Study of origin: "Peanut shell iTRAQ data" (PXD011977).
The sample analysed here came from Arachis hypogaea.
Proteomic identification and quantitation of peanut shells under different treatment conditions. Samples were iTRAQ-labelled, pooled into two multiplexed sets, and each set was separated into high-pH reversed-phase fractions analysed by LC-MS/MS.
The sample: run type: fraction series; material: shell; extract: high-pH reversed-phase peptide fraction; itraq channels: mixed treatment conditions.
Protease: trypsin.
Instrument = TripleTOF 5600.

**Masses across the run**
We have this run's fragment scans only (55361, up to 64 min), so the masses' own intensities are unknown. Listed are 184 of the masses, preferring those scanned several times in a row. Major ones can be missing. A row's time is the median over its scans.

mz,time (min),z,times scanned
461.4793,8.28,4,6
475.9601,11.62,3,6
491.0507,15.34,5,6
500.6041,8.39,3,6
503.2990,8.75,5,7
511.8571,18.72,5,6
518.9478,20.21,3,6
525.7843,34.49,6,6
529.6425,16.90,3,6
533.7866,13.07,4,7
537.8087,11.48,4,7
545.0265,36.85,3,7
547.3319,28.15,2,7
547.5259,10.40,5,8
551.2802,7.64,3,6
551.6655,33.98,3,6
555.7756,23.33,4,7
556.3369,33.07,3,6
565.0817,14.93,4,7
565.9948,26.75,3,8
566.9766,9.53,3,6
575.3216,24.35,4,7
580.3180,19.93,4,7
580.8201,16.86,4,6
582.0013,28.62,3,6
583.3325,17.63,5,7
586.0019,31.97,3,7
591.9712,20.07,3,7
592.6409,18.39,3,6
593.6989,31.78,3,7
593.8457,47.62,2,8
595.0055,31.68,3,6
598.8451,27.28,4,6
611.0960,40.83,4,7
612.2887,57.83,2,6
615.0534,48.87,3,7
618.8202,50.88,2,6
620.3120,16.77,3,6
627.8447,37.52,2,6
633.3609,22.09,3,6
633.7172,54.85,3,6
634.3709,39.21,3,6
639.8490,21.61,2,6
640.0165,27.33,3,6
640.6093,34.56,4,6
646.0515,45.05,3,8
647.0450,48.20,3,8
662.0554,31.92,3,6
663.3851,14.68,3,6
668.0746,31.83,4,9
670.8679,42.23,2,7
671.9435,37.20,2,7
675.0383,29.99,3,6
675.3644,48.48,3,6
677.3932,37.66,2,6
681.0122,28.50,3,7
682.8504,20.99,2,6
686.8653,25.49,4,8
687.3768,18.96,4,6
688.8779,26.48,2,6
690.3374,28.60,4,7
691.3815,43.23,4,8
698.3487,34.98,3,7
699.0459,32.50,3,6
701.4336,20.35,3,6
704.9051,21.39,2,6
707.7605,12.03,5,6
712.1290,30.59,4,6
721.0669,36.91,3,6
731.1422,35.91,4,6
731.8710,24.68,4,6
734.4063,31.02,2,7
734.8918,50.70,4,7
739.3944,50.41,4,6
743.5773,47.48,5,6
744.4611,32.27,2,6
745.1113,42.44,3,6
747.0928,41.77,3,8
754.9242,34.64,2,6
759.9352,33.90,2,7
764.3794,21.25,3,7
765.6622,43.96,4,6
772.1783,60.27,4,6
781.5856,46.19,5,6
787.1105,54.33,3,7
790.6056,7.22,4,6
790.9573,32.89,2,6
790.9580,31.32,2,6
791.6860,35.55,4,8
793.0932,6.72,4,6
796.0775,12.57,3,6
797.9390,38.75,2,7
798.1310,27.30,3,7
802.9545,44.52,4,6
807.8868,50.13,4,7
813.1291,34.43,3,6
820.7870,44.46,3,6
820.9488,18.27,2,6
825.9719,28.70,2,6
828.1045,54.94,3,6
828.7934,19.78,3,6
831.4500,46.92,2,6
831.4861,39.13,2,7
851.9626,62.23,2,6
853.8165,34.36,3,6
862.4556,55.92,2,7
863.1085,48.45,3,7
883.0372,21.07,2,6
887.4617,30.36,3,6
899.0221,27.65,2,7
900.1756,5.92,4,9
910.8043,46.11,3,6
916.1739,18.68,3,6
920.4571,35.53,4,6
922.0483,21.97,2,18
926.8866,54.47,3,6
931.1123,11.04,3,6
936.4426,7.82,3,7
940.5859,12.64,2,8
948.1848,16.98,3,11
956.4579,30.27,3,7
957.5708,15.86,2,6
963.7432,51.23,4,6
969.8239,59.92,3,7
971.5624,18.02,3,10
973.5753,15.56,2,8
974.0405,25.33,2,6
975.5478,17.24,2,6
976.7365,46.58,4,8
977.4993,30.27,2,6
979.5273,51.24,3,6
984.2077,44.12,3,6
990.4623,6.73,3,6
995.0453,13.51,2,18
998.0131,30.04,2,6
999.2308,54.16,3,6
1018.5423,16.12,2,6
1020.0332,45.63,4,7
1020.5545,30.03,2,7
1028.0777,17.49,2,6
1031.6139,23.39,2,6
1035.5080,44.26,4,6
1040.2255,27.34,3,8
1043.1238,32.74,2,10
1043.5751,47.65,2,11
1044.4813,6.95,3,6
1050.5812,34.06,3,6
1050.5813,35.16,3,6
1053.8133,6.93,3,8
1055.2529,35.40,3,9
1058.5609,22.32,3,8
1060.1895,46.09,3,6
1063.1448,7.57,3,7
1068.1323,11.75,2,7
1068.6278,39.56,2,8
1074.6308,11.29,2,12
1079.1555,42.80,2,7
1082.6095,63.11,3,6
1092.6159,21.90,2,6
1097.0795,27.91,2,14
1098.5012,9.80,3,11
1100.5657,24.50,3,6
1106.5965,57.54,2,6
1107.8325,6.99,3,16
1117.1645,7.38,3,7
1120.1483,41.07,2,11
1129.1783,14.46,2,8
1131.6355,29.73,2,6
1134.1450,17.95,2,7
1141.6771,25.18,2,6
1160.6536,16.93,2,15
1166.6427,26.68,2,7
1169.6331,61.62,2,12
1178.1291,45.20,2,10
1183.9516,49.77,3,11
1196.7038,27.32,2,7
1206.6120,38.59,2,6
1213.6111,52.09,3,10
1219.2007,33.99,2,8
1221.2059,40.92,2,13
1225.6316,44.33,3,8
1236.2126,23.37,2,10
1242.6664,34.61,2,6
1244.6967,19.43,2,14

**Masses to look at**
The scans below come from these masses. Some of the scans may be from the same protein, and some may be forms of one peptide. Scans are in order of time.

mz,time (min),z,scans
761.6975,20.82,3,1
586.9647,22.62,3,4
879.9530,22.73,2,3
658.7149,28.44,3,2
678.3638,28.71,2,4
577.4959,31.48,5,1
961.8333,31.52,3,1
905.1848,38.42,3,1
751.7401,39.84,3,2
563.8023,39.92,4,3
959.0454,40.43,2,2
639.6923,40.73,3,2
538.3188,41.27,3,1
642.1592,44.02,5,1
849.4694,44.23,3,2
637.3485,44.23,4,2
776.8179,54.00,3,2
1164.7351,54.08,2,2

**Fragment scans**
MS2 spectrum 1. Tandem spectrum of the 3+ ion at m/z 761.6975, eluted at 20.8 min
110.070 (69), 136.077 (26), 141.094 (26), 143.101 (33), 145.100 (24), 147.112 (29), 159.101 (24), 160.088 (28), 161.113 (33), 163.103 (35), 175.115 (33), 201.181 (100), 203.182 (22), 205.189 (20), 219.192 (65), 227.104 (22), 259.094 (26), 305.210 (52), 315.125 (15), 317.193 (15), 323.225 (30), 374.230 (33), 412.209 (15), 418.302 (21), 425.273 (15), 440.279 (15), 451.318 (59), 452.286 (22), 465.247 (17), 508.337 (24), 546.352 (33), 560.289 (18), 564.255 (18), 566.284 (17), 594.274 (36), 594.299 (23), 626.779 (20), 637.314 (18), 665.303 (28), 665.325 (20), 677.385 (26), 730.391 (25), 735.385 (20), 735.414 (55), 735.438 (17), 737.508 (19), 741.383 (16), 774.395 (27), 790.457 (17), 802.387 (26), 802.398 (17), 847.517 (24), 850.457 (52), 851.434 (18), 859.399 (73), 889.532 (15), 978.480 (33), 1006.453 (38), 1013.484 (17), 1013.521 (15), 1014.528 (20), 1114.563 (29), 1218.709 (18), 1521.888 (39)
Shortlist: {"(itraq8)-C(cam)EAHGFYTYN(deam)AFVTAAR": "confident, 99%"}
Protein: Chitinase (Class II) (chi2;2, Q42515)
Fragment annotation: b5 = 859.399, imm H = 110.070, y7 = 735.414, y8 = 850.457, b6 = 1006.453, b2 = 594.274, y1 = 175.115, a6 = 978.480, y10 = 1114.563, b4 = 802.387, imm Y = 136.077, y3++ = 159.101, b3 = 665.325, b8-H2O++ = 626.779, a2 = 566.284, b1 = 465.247, y3 = 317.193, y9 = 1013.521

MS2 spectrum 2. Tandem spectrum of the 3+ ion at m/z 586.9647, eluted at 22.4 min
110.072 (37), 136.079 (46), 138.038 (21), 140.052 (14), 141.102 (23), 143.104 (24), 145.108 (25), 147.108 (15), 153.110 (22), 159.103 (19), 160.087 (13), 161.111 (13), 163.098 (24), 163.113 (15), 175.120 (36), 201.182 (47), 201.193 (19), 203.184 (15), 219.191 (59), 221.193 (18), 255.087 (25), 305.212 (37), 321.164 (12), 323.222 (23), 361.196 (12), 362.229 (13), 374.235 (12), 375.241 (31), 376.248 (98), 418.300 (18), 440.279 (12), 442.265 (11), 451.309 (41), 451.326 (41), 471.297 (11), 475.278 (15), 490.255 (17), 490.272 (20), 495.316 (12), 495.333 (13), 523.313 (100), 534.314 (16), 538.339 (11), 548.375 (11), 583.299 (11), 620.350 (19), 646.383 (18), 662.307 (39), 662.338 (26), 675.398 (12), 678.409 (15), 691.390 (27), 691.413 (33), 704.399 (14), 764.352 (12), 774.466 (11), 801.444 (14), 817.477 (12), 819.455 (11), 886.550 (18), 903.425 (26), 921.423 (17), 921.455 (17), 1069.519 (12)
Shortlist: {"(itraq8)-AFPAFGTTGDDVTR": "confident, 99%"}
Protein: Chitinase (Class II) (chi2;2, Q42515)
Fragment annotation: b2 = 523.313, b1 = 376.248, y6 = 662.307, whole tag = 305.212, y1 = 175.120, b4 = 691.413, y3 = 375.241, y9-H2O = 903.425, y9 = 921.423, y4 = 490.255, a2 = 495.316

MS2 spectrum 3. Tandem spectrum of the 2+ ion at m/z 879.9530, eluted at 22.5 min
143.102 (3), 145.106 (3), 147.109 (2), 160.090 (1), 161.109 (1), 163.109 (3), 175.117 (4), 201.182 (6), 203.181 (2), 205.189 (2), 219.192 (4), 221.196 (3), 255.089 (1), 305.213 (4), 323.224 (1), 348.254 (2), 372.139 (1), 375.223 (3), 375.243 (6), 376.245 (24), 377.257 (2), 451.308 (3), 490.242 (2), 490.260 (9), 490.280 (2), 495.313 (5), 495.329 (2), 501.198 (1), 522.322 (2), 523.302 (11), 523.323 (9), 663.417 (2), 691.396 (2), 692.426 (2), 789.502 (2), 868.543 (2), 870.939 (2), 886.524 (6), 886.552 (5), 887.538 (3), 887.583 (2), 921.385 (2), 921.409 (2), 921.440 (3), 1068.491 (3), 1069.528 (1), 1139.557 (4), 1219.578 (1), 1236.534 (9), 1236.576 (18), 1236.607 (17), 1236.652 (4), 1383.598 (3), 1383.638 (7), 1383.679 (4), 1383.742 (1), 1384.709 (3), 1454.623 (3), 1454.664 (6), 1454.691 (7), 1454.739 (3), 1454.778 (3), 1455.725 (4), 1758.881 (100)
The same neutral mass as scan 2, in a different charge state and at about the same time. Shared peaks include that scan's b1, b2, y1, y4 and y9.
Shortlist: {"(itraq8)-AFPAFGTTGDDVTR": "fairly confident, 90%"}
Protein: Chitinase (Class II) (chi2;2, Q42515)
Fragment annotation: prec = 1758.881, b1 = 376.245, y12 = 1236.576, b2 = 523.323, y4 = 490.260, y13 = 1383.638, whole tag = 305.213, y1 = 175.117, y10 = 1068.491, y9 = 921.440, b4 = 691.396, a1 = 348.254, a2 = 495.329, prec-H2O++ = 870.939, y12-NH3 = 1219.578

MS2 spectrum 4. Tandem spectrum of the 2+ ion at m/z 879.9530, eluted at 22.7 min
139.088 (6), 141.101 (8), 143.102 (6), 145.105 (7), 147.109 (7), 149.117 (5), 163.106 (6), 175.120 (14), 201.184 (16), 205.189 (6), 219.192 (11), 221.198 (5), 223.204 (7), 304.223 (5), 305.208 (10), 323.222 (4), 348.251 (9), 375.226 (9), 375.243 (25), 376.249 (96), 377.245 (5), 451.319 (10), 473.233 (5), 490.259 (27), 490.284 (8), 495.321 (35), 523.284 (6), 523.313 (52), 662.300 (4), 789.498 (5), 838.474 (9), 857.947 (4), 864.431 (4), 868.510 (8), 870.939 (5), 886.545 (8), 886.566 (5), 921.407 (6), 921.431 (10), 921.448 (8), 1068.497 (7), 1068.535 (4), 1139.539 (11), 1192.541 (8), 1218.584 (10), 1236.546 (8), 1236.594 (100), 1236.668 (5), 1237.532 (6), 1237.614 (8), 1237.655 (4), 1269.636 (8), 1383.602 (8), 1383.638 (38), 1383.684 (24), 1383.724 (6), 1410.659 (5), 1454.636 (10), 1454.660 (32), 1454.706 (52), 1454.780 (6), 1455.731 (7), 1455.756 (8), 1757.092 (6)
Same precursor as scan 3 and at about the same time. Recurring here: scan 3's b1, b2, y1, y4, y9, y10, y12 and y13.
Shortlist: {"(itraq8)-AFPAFGTTGDDVTR": "confident, 99%"}
Protein: Chitinase (Class II) (chi2;2, Q42515)
Fragment annotation: y12 = 1236.594, b1 = 376.249, b2 = 523.313, y13 = 1383.638, a2 = 495.321, y4 = 490.259, y1 = 175.120, y11 = 1139.539, y9 = 921.431, y12-H2O = 1218.584, a1 = 348.251, b5 = 838.474, b10 = 1269.636, y10 = 1068.497, y4-NH3 = 473.233, prec-H2O++ = 870.939, y6 = 662.300

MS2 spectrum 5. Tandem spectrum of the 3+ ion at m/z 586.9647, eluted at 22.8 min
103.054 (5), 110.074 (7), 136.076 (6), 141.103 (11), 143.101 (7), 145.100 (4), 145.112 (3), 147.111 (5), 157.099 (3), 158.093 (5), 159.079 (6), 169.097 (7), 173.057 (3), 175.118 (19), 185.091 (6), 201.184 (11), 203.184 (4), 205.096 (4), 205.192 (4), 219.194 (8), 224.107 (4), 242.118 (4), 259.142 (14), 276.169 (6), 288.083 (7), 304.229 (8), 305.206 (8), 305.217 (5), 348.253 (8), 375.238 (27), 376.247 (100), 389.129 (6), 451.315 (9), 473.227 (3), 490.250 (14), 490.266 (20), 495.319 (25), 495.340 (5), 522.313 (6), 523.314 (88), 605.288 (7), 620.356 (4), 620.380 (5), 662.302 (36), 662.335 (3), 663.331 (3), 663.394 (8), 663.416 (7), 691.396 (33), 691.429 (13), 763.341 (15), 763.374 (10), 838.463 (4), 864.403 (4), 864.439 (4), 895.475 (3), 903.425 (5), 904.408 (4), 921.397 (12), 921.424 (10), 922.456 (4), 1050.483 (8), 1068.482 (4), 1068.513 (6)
The same precursor as scan 2 and at about the same time. Recurring here: that scan's b1, b2, y1, y3, y4, y6 and y9.
Shortlist: {"(itraq8)-AFPAFGTTGDDVTR": "confident, 99%"}
Protein: Chitinase (Class II) (chi2;2, Q42515)
Fragment annotation: b1 = 376.247, b2 = 523.314, y6 = 662.302, b4 = 691.396, y3 = 375.238, a2 = 495.319, y4 = 490.266, y1 = 175.118, y2-NH3 = 259.142, internal PA-CO = 141.103, y9 = 921.424, a1 = 348.253, y10-H2O = 1050.483, internal GDD = 288.083, y5 = 605.288, a4 = 663.416, internal PA = 169.097, internal TGDD = 389.129, y2 = 276.169, y9-H2O = 903.425, y1-NH3 = 158.093, b3 = 620.380, y10 = 1068.482, internal FG = 205.096, y8 = 864.403, b5 = 838.463, y9-NH3 = 904.408, internal GD = 173.057, y4-NH3 = 473.227

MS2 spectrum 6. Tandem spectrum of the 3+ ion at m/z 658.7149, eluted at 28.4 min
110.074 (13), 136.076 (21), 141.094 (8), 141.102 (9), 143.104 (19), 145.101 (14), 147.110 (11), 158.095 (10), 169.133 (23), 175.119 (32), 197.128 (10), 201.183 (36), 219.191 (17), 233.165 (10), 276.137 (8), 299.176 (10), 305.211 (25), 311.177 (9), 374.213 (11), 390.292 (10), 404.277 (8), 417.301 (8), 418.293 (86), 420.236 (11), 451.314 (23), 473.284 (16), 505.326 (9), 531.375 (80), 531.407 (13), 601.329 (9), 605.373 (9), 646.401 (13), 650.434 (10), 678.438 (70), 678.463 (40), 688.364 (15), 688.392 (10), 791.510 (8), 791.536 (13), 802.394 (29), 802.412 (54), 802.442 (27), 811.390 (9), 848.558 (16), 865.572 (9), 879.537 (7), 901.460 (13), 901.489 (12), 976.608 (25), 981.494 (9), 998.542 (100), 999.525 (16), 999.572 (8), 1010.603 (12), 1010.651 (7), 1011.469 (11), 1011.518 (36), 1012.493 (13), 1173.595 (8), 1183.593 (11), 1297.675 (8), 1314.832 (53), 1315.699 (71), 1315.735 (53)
Shortlist: {"(itraq8)-IIFIGQPVNSQVAQR": "confident, 99%"}
Protein: ATP-dependent Clp protease proteolytic subunit (Ahy_B03g068129, A0A445A8R5)
Fragment annotation: y9 = 998.542, b1 = 418.293, b2 = 531.375, b3 = 678.438, y7 = 802.412, y1 = 175.119, b6 = 976.608, whole tag = 305.211, internal PV-CO = 169.133, b5 = 848.558, y4 = 473.284, y6 = 688.364, b4 = 791.536, y8 = 901.489, y3 = 374.213, y11 = 1183.593, y1-NH3 = 158.095, internal PV = 197.128, y9-NH3 = 981.494, y5 = 601.329

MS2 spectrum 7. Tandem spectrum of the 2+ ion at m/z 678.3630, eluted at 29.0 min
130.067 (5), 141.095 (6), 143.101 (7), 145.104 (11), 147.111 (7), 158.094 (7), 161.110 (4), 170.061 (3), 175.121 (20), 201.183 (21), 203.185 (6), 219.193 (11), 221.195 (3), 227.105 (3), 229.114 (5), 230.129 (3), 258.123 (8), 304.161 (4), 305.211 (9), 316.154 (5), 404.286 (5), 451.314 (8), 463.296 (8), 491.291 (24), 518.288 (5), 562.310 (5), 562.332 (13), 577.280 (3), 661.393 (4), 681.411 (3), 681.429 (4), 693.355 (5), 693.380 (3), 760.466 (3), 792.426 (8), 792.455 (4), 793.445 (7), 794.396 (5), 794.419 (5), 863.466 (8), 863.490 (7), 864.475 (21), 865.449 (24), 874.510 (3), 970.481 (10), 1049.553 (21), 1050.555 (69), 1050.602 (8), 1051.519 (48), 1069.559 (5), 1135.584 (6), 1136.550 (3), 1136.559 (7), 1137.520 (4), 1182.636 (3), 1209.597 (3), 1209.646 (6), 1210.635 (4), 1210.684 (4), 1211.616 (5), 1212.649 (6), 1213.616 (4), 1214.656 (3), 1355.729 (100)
Shortlist: {"(itraq8)-WAFETLER": "tentative, 60%"}
Protein: Malic enzyme (Ahy_B02g058031, A0A445ADN6), if the peptide is right
Fragment annotation: prec = 1355.729, y7 = 865.449, b1 = 491.291, y1 = 175.121, b2 = 562.332, whole tag = 305.211, a1 = 463.296, y1-NH3 = 158.094, y6 = 794.396, y4 = 518.288, y2 = 304.161, a3 = 681.411
Looks chimeric with: (itraq8)-WAVVNFSAR (2+, m/z 677.38): b3 = 661.393, b4 = 760.466, y8 = 863.466, b5 = 874.510

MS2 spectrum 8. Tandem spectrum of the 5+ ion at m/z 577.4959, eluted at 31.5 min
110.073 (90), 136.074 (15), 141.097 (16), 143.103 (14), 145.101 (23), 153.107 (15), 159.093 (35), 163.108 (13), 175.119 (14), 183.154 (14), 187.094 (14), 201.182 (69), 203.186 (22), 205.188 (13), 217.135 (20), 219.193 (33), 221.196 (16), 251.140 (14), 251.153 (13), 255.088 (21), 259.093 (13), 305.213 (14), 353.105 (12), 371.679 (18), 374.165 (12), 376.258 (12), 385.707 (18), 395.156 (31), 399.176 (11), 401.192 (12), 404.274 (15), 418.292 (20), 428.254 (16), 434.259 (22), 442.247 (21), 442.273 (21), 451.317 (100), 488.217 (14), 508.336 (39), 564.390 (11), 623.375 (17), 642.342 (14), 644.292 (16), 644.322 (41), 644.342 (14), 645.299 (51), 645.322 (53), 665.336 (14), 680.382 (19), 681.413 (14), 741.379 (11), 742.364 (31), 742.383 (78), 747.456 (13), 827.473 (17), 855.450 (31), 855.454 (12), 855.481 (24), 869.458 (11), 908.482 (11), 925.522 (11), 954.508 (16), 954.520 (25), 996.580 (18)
Shortlist: {"(itraq8)-HAGGDIVFGSGSPFENVDLGN(deam)GK(itraq8)": "fairly confident, 90%"}
Protein: Malic enzyme (Ahy_B02g058031, A0A445ADN6)
Fragment annotation: y1 = 451.317, imm H = 110.073, b5 = 742.383, y2 = 508.336, b7 = 954.520, b1 = 442.273, y4 = 680.382, y3 = 623.375, whole tag = 305.213, b6 = 855.454, y6 = 908.482

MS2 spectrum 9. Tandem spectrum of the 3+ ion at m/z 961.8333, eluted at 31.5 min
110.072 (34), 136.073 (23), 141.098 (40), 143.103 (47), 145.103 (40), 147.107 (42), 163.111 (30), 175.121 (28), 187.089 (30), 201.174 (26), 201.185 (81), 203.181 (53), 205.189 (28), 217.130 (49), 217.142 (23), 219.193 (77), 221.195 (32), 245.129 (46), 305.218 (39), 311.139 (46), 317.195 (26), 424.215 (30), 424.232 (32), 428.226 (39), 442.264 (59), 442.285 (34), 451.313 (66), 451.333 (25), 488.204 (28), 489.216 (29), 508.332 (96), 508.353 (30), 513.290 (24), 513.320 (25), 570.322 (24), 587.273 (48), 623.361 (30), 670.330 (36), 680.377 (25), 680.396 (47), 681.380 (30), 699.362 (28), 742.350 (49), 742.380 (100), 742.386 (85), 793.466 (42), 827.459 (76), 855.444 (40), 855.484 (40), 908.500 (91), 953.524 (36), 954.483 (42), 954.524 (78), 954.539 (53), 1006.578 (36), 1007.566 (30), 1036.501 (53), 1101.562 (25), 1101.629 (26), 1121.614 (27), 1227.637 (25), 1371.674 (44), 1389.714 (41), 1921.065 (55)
The same neutral mass as scan 8, in a different charge state and at about the same time. The peaks in common include that scan's b5, b6, b7, y1, y2, y3, y4 and y6.
Shortlist: {"(itraq8)-HAGGDIVFGSGSPFENVDLGN(deam)GK(itraq8)": "confident, 99%"}
Protein: Malic enzyme (Ahy_B02g058031, A0A445ADN6)
Fragment annotation: b5 = 742.380, y2 = 508.332, y6 = 908.500, b7 = 954.524, a6 = 827.459, y1 = 451.313, b1 = 442.264, y4 = 680.396, b12-H2O = 1371.674, y5 = 793.466, b12 = 1389.714, b6 = 855.444, b6++ = 428.226, imm H = 110.072, y3 = 623.361, y7 = 1007.566, y10++ = 699.362, y8 = 1121.614, b10-H2O = 1227.637, b3 = 570.322

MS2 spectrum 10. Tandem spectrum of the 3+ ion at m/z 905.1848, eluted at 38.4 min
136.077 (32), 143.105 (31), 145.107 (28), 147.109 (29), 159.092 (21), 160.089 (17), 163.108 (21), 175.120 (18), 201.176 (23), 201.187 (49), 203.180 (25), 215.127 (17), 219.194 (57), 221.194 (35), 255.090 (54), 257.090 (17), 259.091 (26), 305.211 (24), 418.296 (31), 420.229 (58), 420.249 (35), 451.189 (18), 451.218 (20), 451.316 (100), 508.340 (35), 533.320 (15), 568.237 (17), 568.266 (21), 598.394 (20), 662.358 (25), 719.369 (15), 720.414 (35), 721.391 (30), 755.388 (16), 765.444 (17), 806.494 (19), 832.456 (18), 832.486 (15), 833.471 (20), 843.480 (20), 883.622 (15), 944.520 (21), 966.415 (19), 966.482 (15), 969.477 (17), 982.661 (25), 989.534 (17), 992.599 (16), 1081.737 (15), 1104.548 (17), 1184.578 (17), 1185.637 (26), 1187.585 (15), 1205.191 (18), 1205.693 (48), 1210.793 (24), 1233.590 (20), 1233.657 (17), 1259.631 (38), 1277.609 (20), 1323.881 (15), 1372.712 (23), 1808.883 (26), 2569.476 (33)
Shortlist: {"(itraq8)-DLEGLTEGASIIEVVK(itraq8)K(itraq8)": "confident, 99%"}
Protein: Malic enzyme (Ahy_B02g058031, A0A445ADN6)
Fragment annotation: y1 = 451.316, b10-H2O = 1259.631, b3 = 662.358, whole tag = 305.211, y5 = 1210.793, b11-H2O = 1372.712, b2 = 533.320, b5 = 832.486, y6 = 1323.881, y2 = 883.622, y4 = 1081.737

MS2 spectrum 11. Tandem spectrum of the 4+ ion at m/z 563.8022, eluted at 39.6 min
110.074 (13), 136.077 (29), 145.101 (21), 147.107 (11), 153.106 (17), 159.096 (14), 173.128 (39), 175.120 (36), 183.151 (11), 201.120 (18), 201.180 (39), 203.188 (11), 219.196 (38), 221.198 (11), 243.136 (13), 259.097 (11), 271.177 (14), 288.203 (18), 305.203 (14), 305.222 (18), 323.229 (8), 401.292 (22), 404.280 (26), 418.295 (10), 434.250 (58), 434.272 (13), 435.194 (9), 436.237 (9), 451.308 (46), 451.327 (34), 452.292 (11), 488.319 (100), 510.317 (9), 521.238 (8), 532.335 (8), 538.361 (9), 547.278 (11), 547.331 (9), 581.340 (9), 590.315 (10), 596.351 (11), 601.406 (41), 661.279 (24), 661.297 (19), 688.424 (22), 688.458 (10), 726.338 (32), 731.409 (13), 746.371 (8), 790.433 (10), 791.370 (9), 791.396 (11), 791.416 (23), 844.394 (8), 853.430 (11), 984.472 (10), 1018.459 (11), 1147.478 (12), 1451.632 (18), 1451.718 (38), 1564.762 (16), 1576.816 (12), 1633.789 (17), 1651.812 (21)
Shortlist: {"(itraq8)-ELEDYRPEDISLSLLR": "confident, 99%"}
Protein: Pantothenate kinase 2 (Ahy_B10g105304, A0A444X7N7)
Fragment annotation: y4 = 488.319, b1 = 434.250, y5 = 601.406, b9 = 1451.718, y1 = 175.120, b9++ = 726.338, imm Y = 136.077, b4 = 791.416, y3 = 401.292, y6 = 688.424, b11 = 1651.812, y2 = 288.203, b11-H2O = 1633.789, b10 = 1564.762, y2-NH3 = 271.177, y12++ = 731.409, internal LE = 243.136, y13 = 1576.816, b6-NH3++ = 547.278, y14++ = 853.430, b2 = 547.331

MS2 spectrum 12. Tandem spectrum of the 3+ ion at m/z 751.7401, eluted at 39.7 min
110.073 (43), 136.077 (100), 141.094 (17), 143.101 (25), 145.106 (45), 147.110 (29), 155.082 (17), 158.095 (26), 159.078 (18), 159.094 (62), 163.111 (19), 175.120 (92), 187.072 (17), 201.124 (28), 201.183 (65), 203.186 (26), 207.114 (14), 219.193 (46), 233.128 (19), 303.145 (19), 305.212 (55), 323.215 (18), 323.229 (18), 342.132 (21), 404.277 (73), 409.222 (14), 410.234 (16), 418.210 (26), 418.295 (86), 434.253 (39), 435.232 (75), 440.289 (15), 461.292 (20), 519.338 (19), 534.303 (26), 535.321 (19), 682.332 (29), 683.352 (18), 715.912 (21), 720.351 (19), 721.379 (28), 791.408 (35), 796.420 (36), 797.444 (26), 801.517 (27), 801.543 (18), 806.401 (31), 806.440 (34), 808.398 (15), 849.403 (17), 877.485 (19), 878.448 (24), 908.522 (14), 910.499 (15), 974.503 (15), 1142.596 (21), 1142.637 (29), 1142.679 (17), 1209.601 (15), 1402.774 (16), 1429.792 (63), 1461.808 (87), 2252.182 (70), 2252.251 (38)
Shortlist: {"(itraq8)-ELEDYRPEDISLSLLR via the M+1 peak": "leaning, 65%"}
Protein: Pantothenate kinase 2 (Ahy_B10g105304, A0A444X7N7), if the peptide is right
Fragment annotation: imm Y = 136.077, y1 = 175.120, y12 = 1461.808, whole tag = 305.212, b1 = 434.253, b4 = 791.408, y10 = 1142.637, y7 = 801.517, y1-NH3 = 158.095, internal PED = 342.132, a2 = 519.338, b14-NH3++ = 974.503

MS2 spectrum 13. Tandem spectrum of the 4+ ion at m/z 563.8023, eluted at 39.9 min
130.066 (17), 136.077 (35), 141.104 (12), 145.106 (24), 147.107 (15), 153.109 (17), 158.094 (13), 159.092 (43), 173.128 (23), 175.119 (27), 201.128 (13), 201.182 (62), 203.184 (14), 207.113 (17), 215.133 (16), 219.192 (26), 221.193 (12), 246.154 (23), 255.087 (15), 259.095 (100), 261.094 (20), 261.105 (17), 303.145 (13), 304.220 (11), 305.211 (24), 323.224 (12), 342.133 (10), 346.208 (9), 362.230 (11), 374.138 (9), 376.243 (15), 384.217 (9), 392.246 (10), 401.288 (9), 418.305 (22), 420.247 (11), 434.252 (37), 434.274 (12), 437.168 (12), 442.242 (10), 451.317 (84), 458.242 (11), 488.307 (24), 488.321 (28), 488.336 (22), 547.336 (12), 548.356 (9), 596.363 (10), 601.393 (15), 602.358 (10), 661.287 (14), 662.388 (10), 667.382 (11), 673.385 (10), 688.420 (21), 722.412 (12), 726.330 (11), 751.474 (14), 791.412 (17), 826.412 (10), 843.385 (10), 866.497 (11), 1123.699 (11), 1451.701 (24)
Same precursor as scan 11 and at about the same time. Shared peaks include that scan's b1, b2, b4, b9, y1, y3 and y4.
Shortlist: {"(itraq8)-ELEDYRPEDISLSLLR": "confident, 99%"}
Protein: Pantothenate kinase 2 (Ahy_B10g105304, A0A444X7N7)
Fragment annotation: b1 = 434.252, imm Y = 136.077, y4 = 488.321, y1 = 175.119, b9 = 1451.701, whole tag = 305.211, b4 = 791.412, y1-NH3 = 158.094, b2 = 547.336, y12-H2O++ = 722.412, b11++ = 826.412, y3 = 401.288

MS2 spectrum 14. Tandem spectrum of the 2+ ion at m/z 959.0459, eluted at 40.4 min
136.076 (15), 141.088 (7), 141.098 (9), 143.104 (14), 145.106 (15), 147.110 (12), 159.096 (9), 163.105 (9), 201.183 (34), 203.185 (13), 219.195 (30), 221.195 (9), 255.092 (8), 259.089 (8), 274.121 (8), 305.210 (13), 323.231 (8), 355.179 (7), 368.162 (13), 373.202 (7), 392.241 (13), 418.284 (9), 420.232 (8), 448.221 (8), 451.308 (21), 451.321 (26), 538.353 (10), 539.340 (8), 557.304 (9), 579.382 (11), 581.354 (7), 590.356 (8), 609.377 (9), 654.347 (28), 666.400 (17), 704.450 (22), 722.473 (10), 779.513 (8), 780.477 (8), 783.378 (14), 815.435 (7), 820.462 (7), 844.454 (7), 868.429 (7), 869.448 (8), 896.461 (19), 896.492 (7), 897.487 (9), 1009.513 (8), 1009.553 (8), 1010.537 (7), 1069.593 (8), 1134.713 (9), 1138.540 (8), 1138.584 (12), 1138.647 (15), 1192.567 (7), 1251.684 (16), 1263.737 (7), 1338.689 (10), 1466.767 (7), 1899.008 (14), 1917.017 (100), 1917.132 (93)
Shortlist: {"(itraq8)-SFDELLELSQK(itraq8)": "confident, 99%"}
Protein: Pantothenate kinase 2 (Ahy_B10g105304, A0A444X7N7)
Fragment annotation: b3 = 654.347, y1 = 451.321, b5 = 896.461, y3 = 666.400, b8 = 1251.684, b4 = 783.378, whole tag = 305.210, b1 = 392.241, b7 = 1138.584, y2 = 579.382, b9 = 1338.689, y7 = 1134.713, b6 = 1009.553, y8 = 1263.737, b10 = 1466.767

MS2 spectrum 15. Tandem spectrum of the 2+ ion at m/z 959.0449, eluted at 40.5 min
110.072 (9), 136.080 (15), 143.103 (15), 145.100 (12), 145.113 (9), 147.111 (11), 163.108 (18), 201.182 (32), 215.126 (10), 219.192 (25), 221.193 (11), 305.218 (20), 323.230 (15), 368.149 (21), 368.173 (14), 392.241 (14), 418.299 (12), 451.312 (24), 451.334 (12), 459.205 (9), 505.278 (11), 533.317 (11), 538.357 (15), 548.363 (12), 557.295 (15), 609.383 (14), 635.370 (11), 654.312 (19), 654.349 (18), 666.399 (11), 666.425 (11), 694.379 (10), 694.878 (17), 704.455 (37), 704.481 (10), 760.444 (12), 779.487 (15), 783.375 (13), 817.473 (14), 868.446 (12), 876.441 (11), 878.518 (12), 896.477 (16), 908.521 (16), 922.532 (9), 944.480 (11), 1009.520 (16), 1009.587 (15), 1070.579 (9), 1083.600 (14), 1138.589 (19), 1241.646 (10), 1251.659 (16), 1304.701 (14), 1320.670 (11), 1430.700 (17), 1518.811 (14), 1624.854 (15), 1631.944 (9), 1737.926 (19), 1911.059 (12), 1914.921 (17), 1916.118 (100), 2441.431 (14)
The same precursor as scan 14 and at about the same time. Shared peaks include that scan's b1, b3, b4, b5, b7, b8, y1 and y3.
Shortlist: {"(itraq8)-SFDELLELSQK(itraq8)": "confident, 99%"}
Protein: Pantothenate kinase 2 (Ahy_B10g105304, A0A444X7N7)
Fragment annotation: y1 = 451.312, b7 = 1138.589, b3 = 654.349, b8 = 1251.659, b5 = 896.477, y5 = 908.521, y4 = 779.487, b1 = 392.241, b4 = 783.375, y3 = 666.399, b9-H2O = 1320.670

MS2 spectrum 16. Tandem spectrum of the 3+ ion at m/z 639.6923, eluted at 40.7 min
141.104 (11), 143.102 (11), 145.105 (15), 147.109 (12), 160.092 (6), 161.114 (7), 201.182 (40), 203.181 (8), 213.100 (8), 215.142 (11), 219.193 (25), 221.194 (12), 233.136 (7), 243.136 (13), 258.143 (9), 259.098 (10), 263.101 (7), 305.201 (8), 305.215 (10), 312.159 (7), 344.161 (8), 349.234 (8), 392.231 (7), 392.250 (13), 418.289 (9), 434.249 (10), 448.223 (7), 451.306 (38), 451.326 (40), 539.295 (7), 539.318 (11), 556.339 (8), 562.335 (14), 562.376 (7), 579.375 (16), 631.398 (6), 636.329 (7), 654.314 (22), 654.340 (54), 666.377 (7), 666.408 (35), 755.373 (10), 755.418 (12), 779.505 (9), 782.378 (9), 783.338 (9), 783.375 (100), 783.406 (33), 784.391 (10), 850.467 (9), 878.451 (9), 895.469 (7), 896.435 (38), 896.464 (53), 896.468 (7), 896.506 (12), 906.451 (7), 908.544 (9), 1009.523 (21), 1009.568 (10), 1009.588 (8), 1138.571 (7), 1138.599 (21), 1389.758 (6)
The same neutral mass as scan 15, at another charge and at about the same time. Recurring here: scan 15's b1, b3, b4, b5, b7, y3 and y4.
Shortlist: {"(itraq8)-SFDELLELSQK(itraq8)": "confident, 99%"}
Protein: Pantothenate kinase 2 (Ahy_B10g105304, A0A444X7N7)
Fragment annotation: b4 = 783.375, b3 = 654.340, y1 = 451.326, y3 = 666.408, b7 = 1138.599, y2 = 579.375, b1 = 392.250, b2 = 539.318, b6 = 1009.568, whole tag = 305.215, y4 = 779.505, b5-H2O = 878.451, y5 = 908.544, b5 = 896.468, b3-H2O = 636.329

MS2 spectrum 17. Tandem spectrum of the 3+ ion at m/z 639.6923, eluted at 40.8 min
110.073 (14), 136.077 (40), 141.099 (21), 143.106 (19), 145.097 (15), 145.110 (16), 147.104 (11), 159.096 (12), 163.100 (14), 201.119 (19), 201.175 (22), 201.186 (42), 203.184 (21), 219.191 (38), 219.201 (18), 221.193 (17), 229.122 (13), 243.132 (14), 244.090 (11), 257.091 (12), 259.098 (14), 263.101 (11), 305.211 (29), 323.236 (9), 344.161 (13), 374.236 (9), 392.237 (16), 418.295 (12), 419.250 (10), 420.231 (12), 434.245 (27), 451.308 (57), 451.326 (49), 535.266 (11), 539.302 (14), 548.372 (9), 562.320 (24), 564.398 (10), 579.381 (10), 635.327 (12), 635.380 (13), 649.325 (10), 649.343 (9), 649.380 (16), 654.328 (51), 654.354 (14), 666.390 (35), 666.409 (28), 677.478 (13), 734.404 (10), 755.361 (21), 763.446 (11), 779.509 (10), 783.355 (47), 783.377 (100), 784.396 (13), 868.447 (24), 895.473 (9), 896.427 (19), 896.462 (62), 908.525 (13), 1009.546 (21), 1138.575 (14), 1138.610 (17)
Same precursor as scan 16 and at about the same time. Shared peaks include scan 16's b4, b5, b6, b7, y1, y2, y3 and y5.
Shortlist: {"(itraq8)-SFDELLELSQK(itraq8)": "confident, 99%"}
Protein: Pantothenate kinase 2 (Ahy_B10g105304, A0A444X7N7)
Fragment annotation: b4 = 783.377, b5 = 896.462, b3 = 654.328, y1 = 451.326, whole tag = 305.211, y3 = 666.409, b6 = 1009.546, b7 = 1138.610, b1 = 392.237, y3-NH3 = 649.380, y5 = 908.525, y2 = 579.381

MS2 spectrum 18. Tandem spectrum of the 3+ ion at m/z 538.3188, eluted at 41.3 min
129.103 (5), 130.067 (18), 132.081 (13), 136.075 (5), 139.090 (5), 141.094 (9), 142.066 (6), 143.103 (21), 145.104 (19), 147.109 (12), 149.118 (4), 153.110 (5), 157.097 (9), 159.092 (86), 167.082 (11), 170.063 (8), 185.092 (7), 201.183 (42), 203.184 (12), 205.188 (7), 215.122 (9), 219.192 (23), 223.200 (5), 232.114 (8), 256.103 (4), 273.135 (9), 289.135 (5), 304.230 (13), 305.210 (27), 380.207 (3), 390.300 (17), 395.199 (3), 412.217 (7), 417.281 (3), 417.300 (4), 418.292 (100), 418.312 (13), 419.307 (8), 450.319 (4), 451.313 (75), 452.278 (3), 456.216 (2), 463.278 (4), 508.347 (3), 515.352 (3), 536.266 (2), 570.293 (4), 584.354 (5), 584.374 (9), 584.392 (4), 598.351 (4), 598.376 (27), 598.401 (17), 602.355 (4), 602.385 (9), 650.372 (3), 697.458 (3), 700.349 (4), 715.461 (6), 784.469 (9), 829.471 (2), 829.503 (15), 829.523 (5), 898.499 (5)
Shortlist: {"(itraq8)-IPSLNWFK(itraq8)": "confident, 99%"}
Protein: NAD-dependent epimerase/dehydratase domain-containing protein (Ahy_B08g089769, A0A444XYR4)
Fragment annotation: b1 = 418.292, imm W = 159.092, y1 = 451.313, y2 = 598.376, whole tag = 305.210, a1 = 390.300, b5 = 829.503, internal PS-H2O = 167.082, internal PS-CO = 157.097, b3-H2O = 584.374, y3 = 784.469, b3 = 602.385, internal PSLN = 412.217, internal PS = 185.092, b4 = 715.461, y4 = 898.499, y7++ = 598.351, b4-H2O = 697.458, b2 = 515.352

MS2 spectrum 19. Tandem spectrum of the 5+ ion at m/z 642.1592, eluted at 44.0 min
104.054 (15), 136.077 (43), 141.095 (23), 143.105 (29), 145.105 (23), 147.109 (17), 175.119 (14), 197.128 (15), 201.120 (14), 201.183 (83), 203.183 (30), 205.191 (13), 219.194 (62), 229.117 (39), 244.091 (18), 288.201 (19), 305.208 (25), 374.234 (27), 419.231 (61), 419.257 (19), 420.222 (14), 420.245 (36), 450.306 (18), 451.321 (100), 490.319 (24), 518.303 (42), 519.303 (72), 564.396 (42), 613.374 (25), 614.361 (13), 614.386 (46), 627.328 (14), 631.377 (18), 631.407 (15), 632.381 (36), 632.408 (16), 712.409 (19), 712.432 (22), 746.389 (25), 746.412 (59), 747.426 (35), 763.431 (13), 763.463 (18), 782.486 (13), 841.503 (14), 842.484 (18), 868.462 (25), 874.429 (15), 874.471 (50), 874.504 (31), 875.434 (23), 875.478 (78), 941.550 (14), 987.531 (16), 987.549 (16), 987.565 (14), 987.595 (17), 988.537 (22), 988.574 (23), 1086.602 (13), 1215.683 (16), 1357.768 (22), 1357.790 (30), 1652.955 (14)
Shortlist: {"LDIYVAAAGISLQGILPVM(ox)LDVGTSNQK(itraq8)": "tentative, 50%", "LDIYVAAAGISLQGILP(ox)VMLDVGTSNQK(itraq8)": "doubtful, 5%"}
Protein: a variant or close relative of Malic enzyme (Ahy_B02g058031, A0A445ADN6), if the peptide is right
Fragment annotation (top candidate): y1 = 451.321, y7++ = 519.303, b7 = 746.412, b9 = 874.471, imm Y = 136.077, b2 = 229.117, b10 = 987.549, imm M = 104.054, a2 = 201.120, y4-NH3 = 763.431

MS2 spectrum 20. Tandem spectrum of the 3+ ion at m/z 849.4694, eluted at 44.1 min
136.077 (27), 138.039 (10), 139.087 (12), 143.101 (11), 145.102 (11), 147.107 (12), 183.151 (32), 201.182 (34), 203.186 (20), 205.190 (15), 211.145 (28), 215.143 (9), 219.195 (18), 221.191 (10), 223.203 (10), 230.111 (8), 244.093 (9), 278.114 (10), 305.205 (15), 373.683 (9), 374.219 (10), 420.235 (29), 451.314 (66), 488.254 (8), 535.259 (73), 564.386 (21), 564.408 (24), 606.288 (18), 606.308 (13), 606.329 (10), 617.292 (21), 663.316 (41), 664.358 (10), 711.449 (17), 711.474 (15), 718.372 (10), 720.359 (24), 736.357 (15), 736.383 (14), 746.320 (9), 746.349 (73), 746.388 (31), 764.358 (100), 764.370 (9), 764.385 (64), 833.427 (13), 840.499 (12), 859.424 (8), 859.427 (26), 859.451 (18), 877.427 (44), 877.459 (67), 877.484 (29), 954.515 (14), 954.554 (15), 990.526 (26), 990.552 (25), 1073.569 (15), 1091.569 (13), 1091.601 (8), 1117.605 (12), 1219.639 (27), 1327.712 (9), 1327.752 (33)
Shortlist: {"(itraq8)-DDAGTIITQPLYNEFLK(itraq8)": "confident, 99%"}
Protein: Chitinase (Class II) (chi2;2, Q42515)
Fragment annotation: internal PLYNEF = 764.358, b5-H2O = 746.349, b2 = 535.259, b6 = 877.459, y1 = 451.314, b4 = 663.316, y8 = 1327.752, b1 = 420.235, internal PL = 211.145, b9 = 1219.639, imm Y = 136.077, b7 = 990.552, y2 = 564.408, internal PLYNE = 617.292, b6-H2O = 859.451, b8-H2O = 1073.569, y3 = 711.474, y5 = 954.554, b3 = 606.308, y4 = 840.499, y6 = 1117.605, internal YN = 278.114, b5 = 764.370, internal NE = 244.093, b8 = 1091.601, internal TQ = 230.111

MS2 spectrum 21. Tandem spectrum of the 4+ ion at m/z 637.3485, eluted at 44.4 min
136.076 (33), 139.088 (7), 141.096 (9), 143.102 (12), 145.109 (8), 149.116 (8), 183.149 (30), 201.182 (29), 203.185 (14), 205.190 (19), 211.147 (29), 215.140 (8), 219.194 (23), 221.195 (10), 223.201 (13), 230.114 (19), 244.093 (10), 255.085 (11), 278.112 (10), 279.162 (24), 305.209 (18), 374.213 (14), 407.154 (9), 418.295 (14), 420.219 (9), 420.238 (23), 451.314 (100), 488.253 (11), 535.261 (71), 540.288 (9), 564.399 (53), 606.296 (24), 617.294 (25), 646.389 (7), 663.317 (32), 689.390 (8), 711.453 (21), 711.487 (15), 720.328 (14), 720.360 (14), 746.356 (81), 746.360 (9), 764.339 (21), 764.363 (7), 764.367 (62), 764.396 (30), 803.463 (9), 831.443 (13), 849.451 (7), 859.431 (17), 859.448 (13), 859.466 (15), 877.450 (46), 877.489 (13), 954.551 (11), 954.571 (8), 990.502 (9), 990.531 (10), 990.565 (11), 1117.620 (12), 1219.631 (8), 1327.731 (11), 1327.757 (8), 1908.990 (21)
Same neutral mass as scan 20, in a different charge state and at about the same time. Shared peaks include that scan's b6, b7, b9, y1, y2, y5, y6 and y8.
Shortlist: {"(itraq8)-DDAGTIITQPLYNEFLK(itraq8)": "confident, 99%"}
Protein: Chitinase (Class II) (chi2;2, Q42515)
Fragment annotation: y1 = 451.314, b2 = 535.261, b5 = 764.367, y2 = 564.399, b6 = 877.450, imm Y = 136.076, b4 = 663.317, b3 = 606.296, b1 = 420.238, y3 = 711.453, whole tag = 305.209, b6-H2O = 859.448, y6 = 1117.620, y5 = 954.551, internal YN = 278.112, internal NE = 244.093, b7 = 990.531, b5-H2O = 746.360, internal YNE = 407.154, b9 = 1219.631, y8 = 1327.757, a6 = 849.451

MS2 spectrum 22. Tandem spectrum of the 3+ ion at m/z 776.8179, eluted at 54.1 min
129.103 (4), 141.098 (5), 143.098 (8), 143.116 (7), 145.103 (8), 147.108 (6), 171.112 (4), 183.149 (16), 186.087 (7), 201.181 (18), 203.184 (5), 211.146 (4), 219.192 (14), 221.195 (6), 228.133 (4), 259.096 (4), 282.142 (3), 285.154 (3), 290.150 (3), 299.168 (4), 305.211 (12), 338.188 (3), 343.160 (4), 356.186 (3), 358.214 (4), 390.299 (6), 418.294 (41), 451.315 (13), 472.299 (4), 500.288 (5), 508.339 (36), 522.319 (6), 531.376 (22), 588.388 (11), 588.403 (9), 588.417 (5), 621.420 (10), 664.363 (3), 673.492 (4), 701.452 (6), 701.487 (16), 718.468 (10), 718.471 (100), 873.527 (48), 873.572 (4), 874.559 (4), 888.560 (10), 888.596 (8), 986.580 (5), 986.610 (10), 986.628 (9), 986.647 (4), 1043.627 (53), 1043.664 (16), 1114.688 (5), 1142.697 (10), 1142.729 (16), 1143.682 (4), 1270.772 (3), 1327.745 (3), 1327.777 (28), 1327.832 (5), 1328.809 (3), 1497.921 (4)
Shortlist: {"(itraq8)-ILGLGDLGVQGIGIPIGK(itraq8)": "confident, 99%"}
Protein: Malic enzyme (Ahy_B02g058031, A0A445ADN6)
Fragment annotation: y4 = 718.471, b8 = 1043.627, b6 = 873.527, b1 = 418.294, y2 = 508.339, b11 = 1327.777, b2 = 531.376, b4 = 701.487, y1 = 451.315, whole tag = 305.211, b7 = 986.610, b9 = 1142.697, y3 = 621.420, y6 = 888.560, b3 = 588.403, internal QG = 186.087, internal LG-CO = 143.116, y4-NH3 = 701.452, a1 = 390.299, internal GLGD = 343.160, internal QGI = 299.168, internal LG = 171.112, internal VQ = 228.133, a4 = 673.492, b10 = 1270.772, internal GVQ = 285.154

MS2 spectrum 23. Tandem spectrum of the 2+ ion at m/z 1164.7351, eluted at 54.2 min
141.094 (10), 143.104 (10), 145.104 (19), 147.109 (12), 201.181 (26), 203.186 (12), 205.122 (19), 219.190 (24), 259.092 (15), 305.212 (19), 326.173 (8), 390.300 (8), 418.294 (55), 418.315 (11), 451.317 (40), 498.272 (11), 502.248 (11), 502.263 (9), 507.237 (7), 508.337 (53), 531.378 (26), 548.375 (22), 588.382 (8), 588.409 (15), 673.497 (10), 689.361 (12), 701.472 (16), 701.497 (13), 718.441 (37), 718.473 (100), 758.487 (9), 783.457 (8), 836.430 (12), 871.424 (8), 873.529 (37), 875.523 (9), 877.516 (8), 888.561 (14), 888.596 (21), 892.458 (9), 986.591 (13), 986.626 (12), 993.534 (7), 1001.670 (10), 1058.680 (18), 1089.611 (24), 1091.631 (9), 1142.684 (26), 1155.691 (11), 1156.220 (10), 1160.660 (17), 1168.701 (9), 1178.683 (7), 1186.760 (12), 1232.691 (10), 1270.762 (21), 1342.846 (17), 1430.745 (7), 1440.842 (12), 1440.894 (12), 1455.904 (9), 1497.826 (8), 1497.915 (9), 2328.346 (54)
The same neutral mass as scan 22, at another charge and at about the same time. Shared peaks include that scan's b3, b4, b6, b7, b10, y1, y2 and y4.
Shortlist: {"(itraq8)-ILGLGDLGVQGIGIPIGK(itraq8)": "confident, 99%"}
Protein: Malic enzyme (Ahy_B02g058031, A0A445ADN6)
Fragment annotation: y4 = 718.473, b1 = 418.294, y2 = 508.337, y1 = 451.317, b6 = 873.529, b2 = 531.378, y6 = 888.596, b10 = 1270.762, whole tag = 305.212, y8 = 1058.680, y11 = 1342.846, b3 = 588.409, b4 = 701.497, b7 = 986.626, b12 = 1440.894, y9 = 1186.760, prec-NH3++ = 1156.220, y7 = 1001.670, y12 = 1455.904, b13 = 1497.915, a1 = 390.300

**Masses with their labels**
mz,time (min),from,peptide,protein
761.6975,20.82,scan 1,(itraq8)-C(cam)EAHGFYTYN(deam)AFVTAAR,chi2;2
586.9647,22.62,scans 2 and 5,(itraq8)-AFPAFGTTGDDVTR,chi2;2
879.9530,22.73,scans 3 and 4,(itraq8)-AFPAFGTTGDDVTR,chi2;2
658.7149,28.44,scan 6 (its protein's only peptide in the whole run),(itraq8)-IIFIGQPVNSQVAQR,ATP-dependent Clp protease proteolytic subunit (A0A445A8R5) (rests on one peptide)
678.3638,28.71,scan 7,(itraq8)-WAFETLER (uncertain),"Malic enzyme (A0A445ADN6), if the peptide is right"
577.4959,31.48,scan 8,(itraq8)-HAGGDIVFGSGSPFENVDLGN(deam)GK(itraq8),Malic enzyme (A0A445ADN6)
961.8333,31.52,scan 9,(itraq8)-HAGGDIVFGSGSPFENVDLGN(deam)GK(itraq8),Malic enzyme (A0A445ADN6)
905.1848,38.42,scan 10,(itraq8)-DLEGLTEGASIIEVVK(itraq8)K(itraq8),Malic enzyme (A0A445ADN6)
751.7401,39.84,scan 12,(itraq8)-ELEDYRPEDISLSLLR via the M+1 peak (uncertain),"Pantothenate kinase 2 (A0A444X7N7), if the peptide is right"
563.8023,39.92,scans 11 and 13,(itraq8)-ELEDYRPEDISLSLLR,Pantothenate kinase 2 (A0A444X7N7)
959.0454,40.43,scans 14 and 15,(itraq8)-SFDELLELSQK(itraq8),Pantothenate kinase 2 (A0A444X7N7)
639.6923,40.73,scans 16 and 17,(itraq8)-SFDELLELSQK(itraq8),Pantothenate kinase 2 (A0A444X7N7)
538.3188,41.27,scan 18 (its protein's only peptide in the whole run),(itraq8)-IPSLNWFK(itraq8),NAD-dependent epimerase/dehydratase domain-containing protein (A0A444XYR4) (rests on one peptide)
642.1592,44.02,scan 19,LDIYVAAAGISLQGILPVM(ox)LDVGTSNQK(itraq8) (uncertain),"a variant or close relative of Malic enzyme (A0A445ADN6), if the peptide is right"
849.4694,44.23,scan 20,(itraq8)-DDAGTIITQPLYNEFLK(itraq8),chi2;2
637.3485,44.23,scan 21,(itraq8)-DDAGTIITQPLYNEFLK(itraq8),chi2;2
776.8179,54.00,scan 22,(itraq8)-ILGLGDLGVQGIGIPIGK(itraq8),Malic enzyme (A0A445ADN6)
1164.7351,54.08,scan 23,(itraq8)-ILGLGDLGVQGIGIPIGK(itraq8),Malic enzyme (A0A445ADN6)

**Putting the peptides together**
- Scans 1, 2, 3, 4, 5, 20 and 21: 3 peptides of Chitinase (Class II) (chi2;2, Q42515). These scans cover residues 25-41 and 48-78 of its 264 residues.
- Scans 8, 9, 10, 22 and 23: 3 peptides of Malic enzyme (Ahy_B02g058031, A0A445ADN6). These scans cover residues 184-201, 391-407 and 461-483 of its 604 residues. Scans 7 and 19 may belong here too.
- Scans 11, 13, 14, 15, 16 and 17: 2 peptides of Pantothenate kinase 2 (Ahy_B10g105304, A0A444X7N7). These scans cover residues 301-311 and 353-368 of its 942 residues. Scan 12 may belong here too.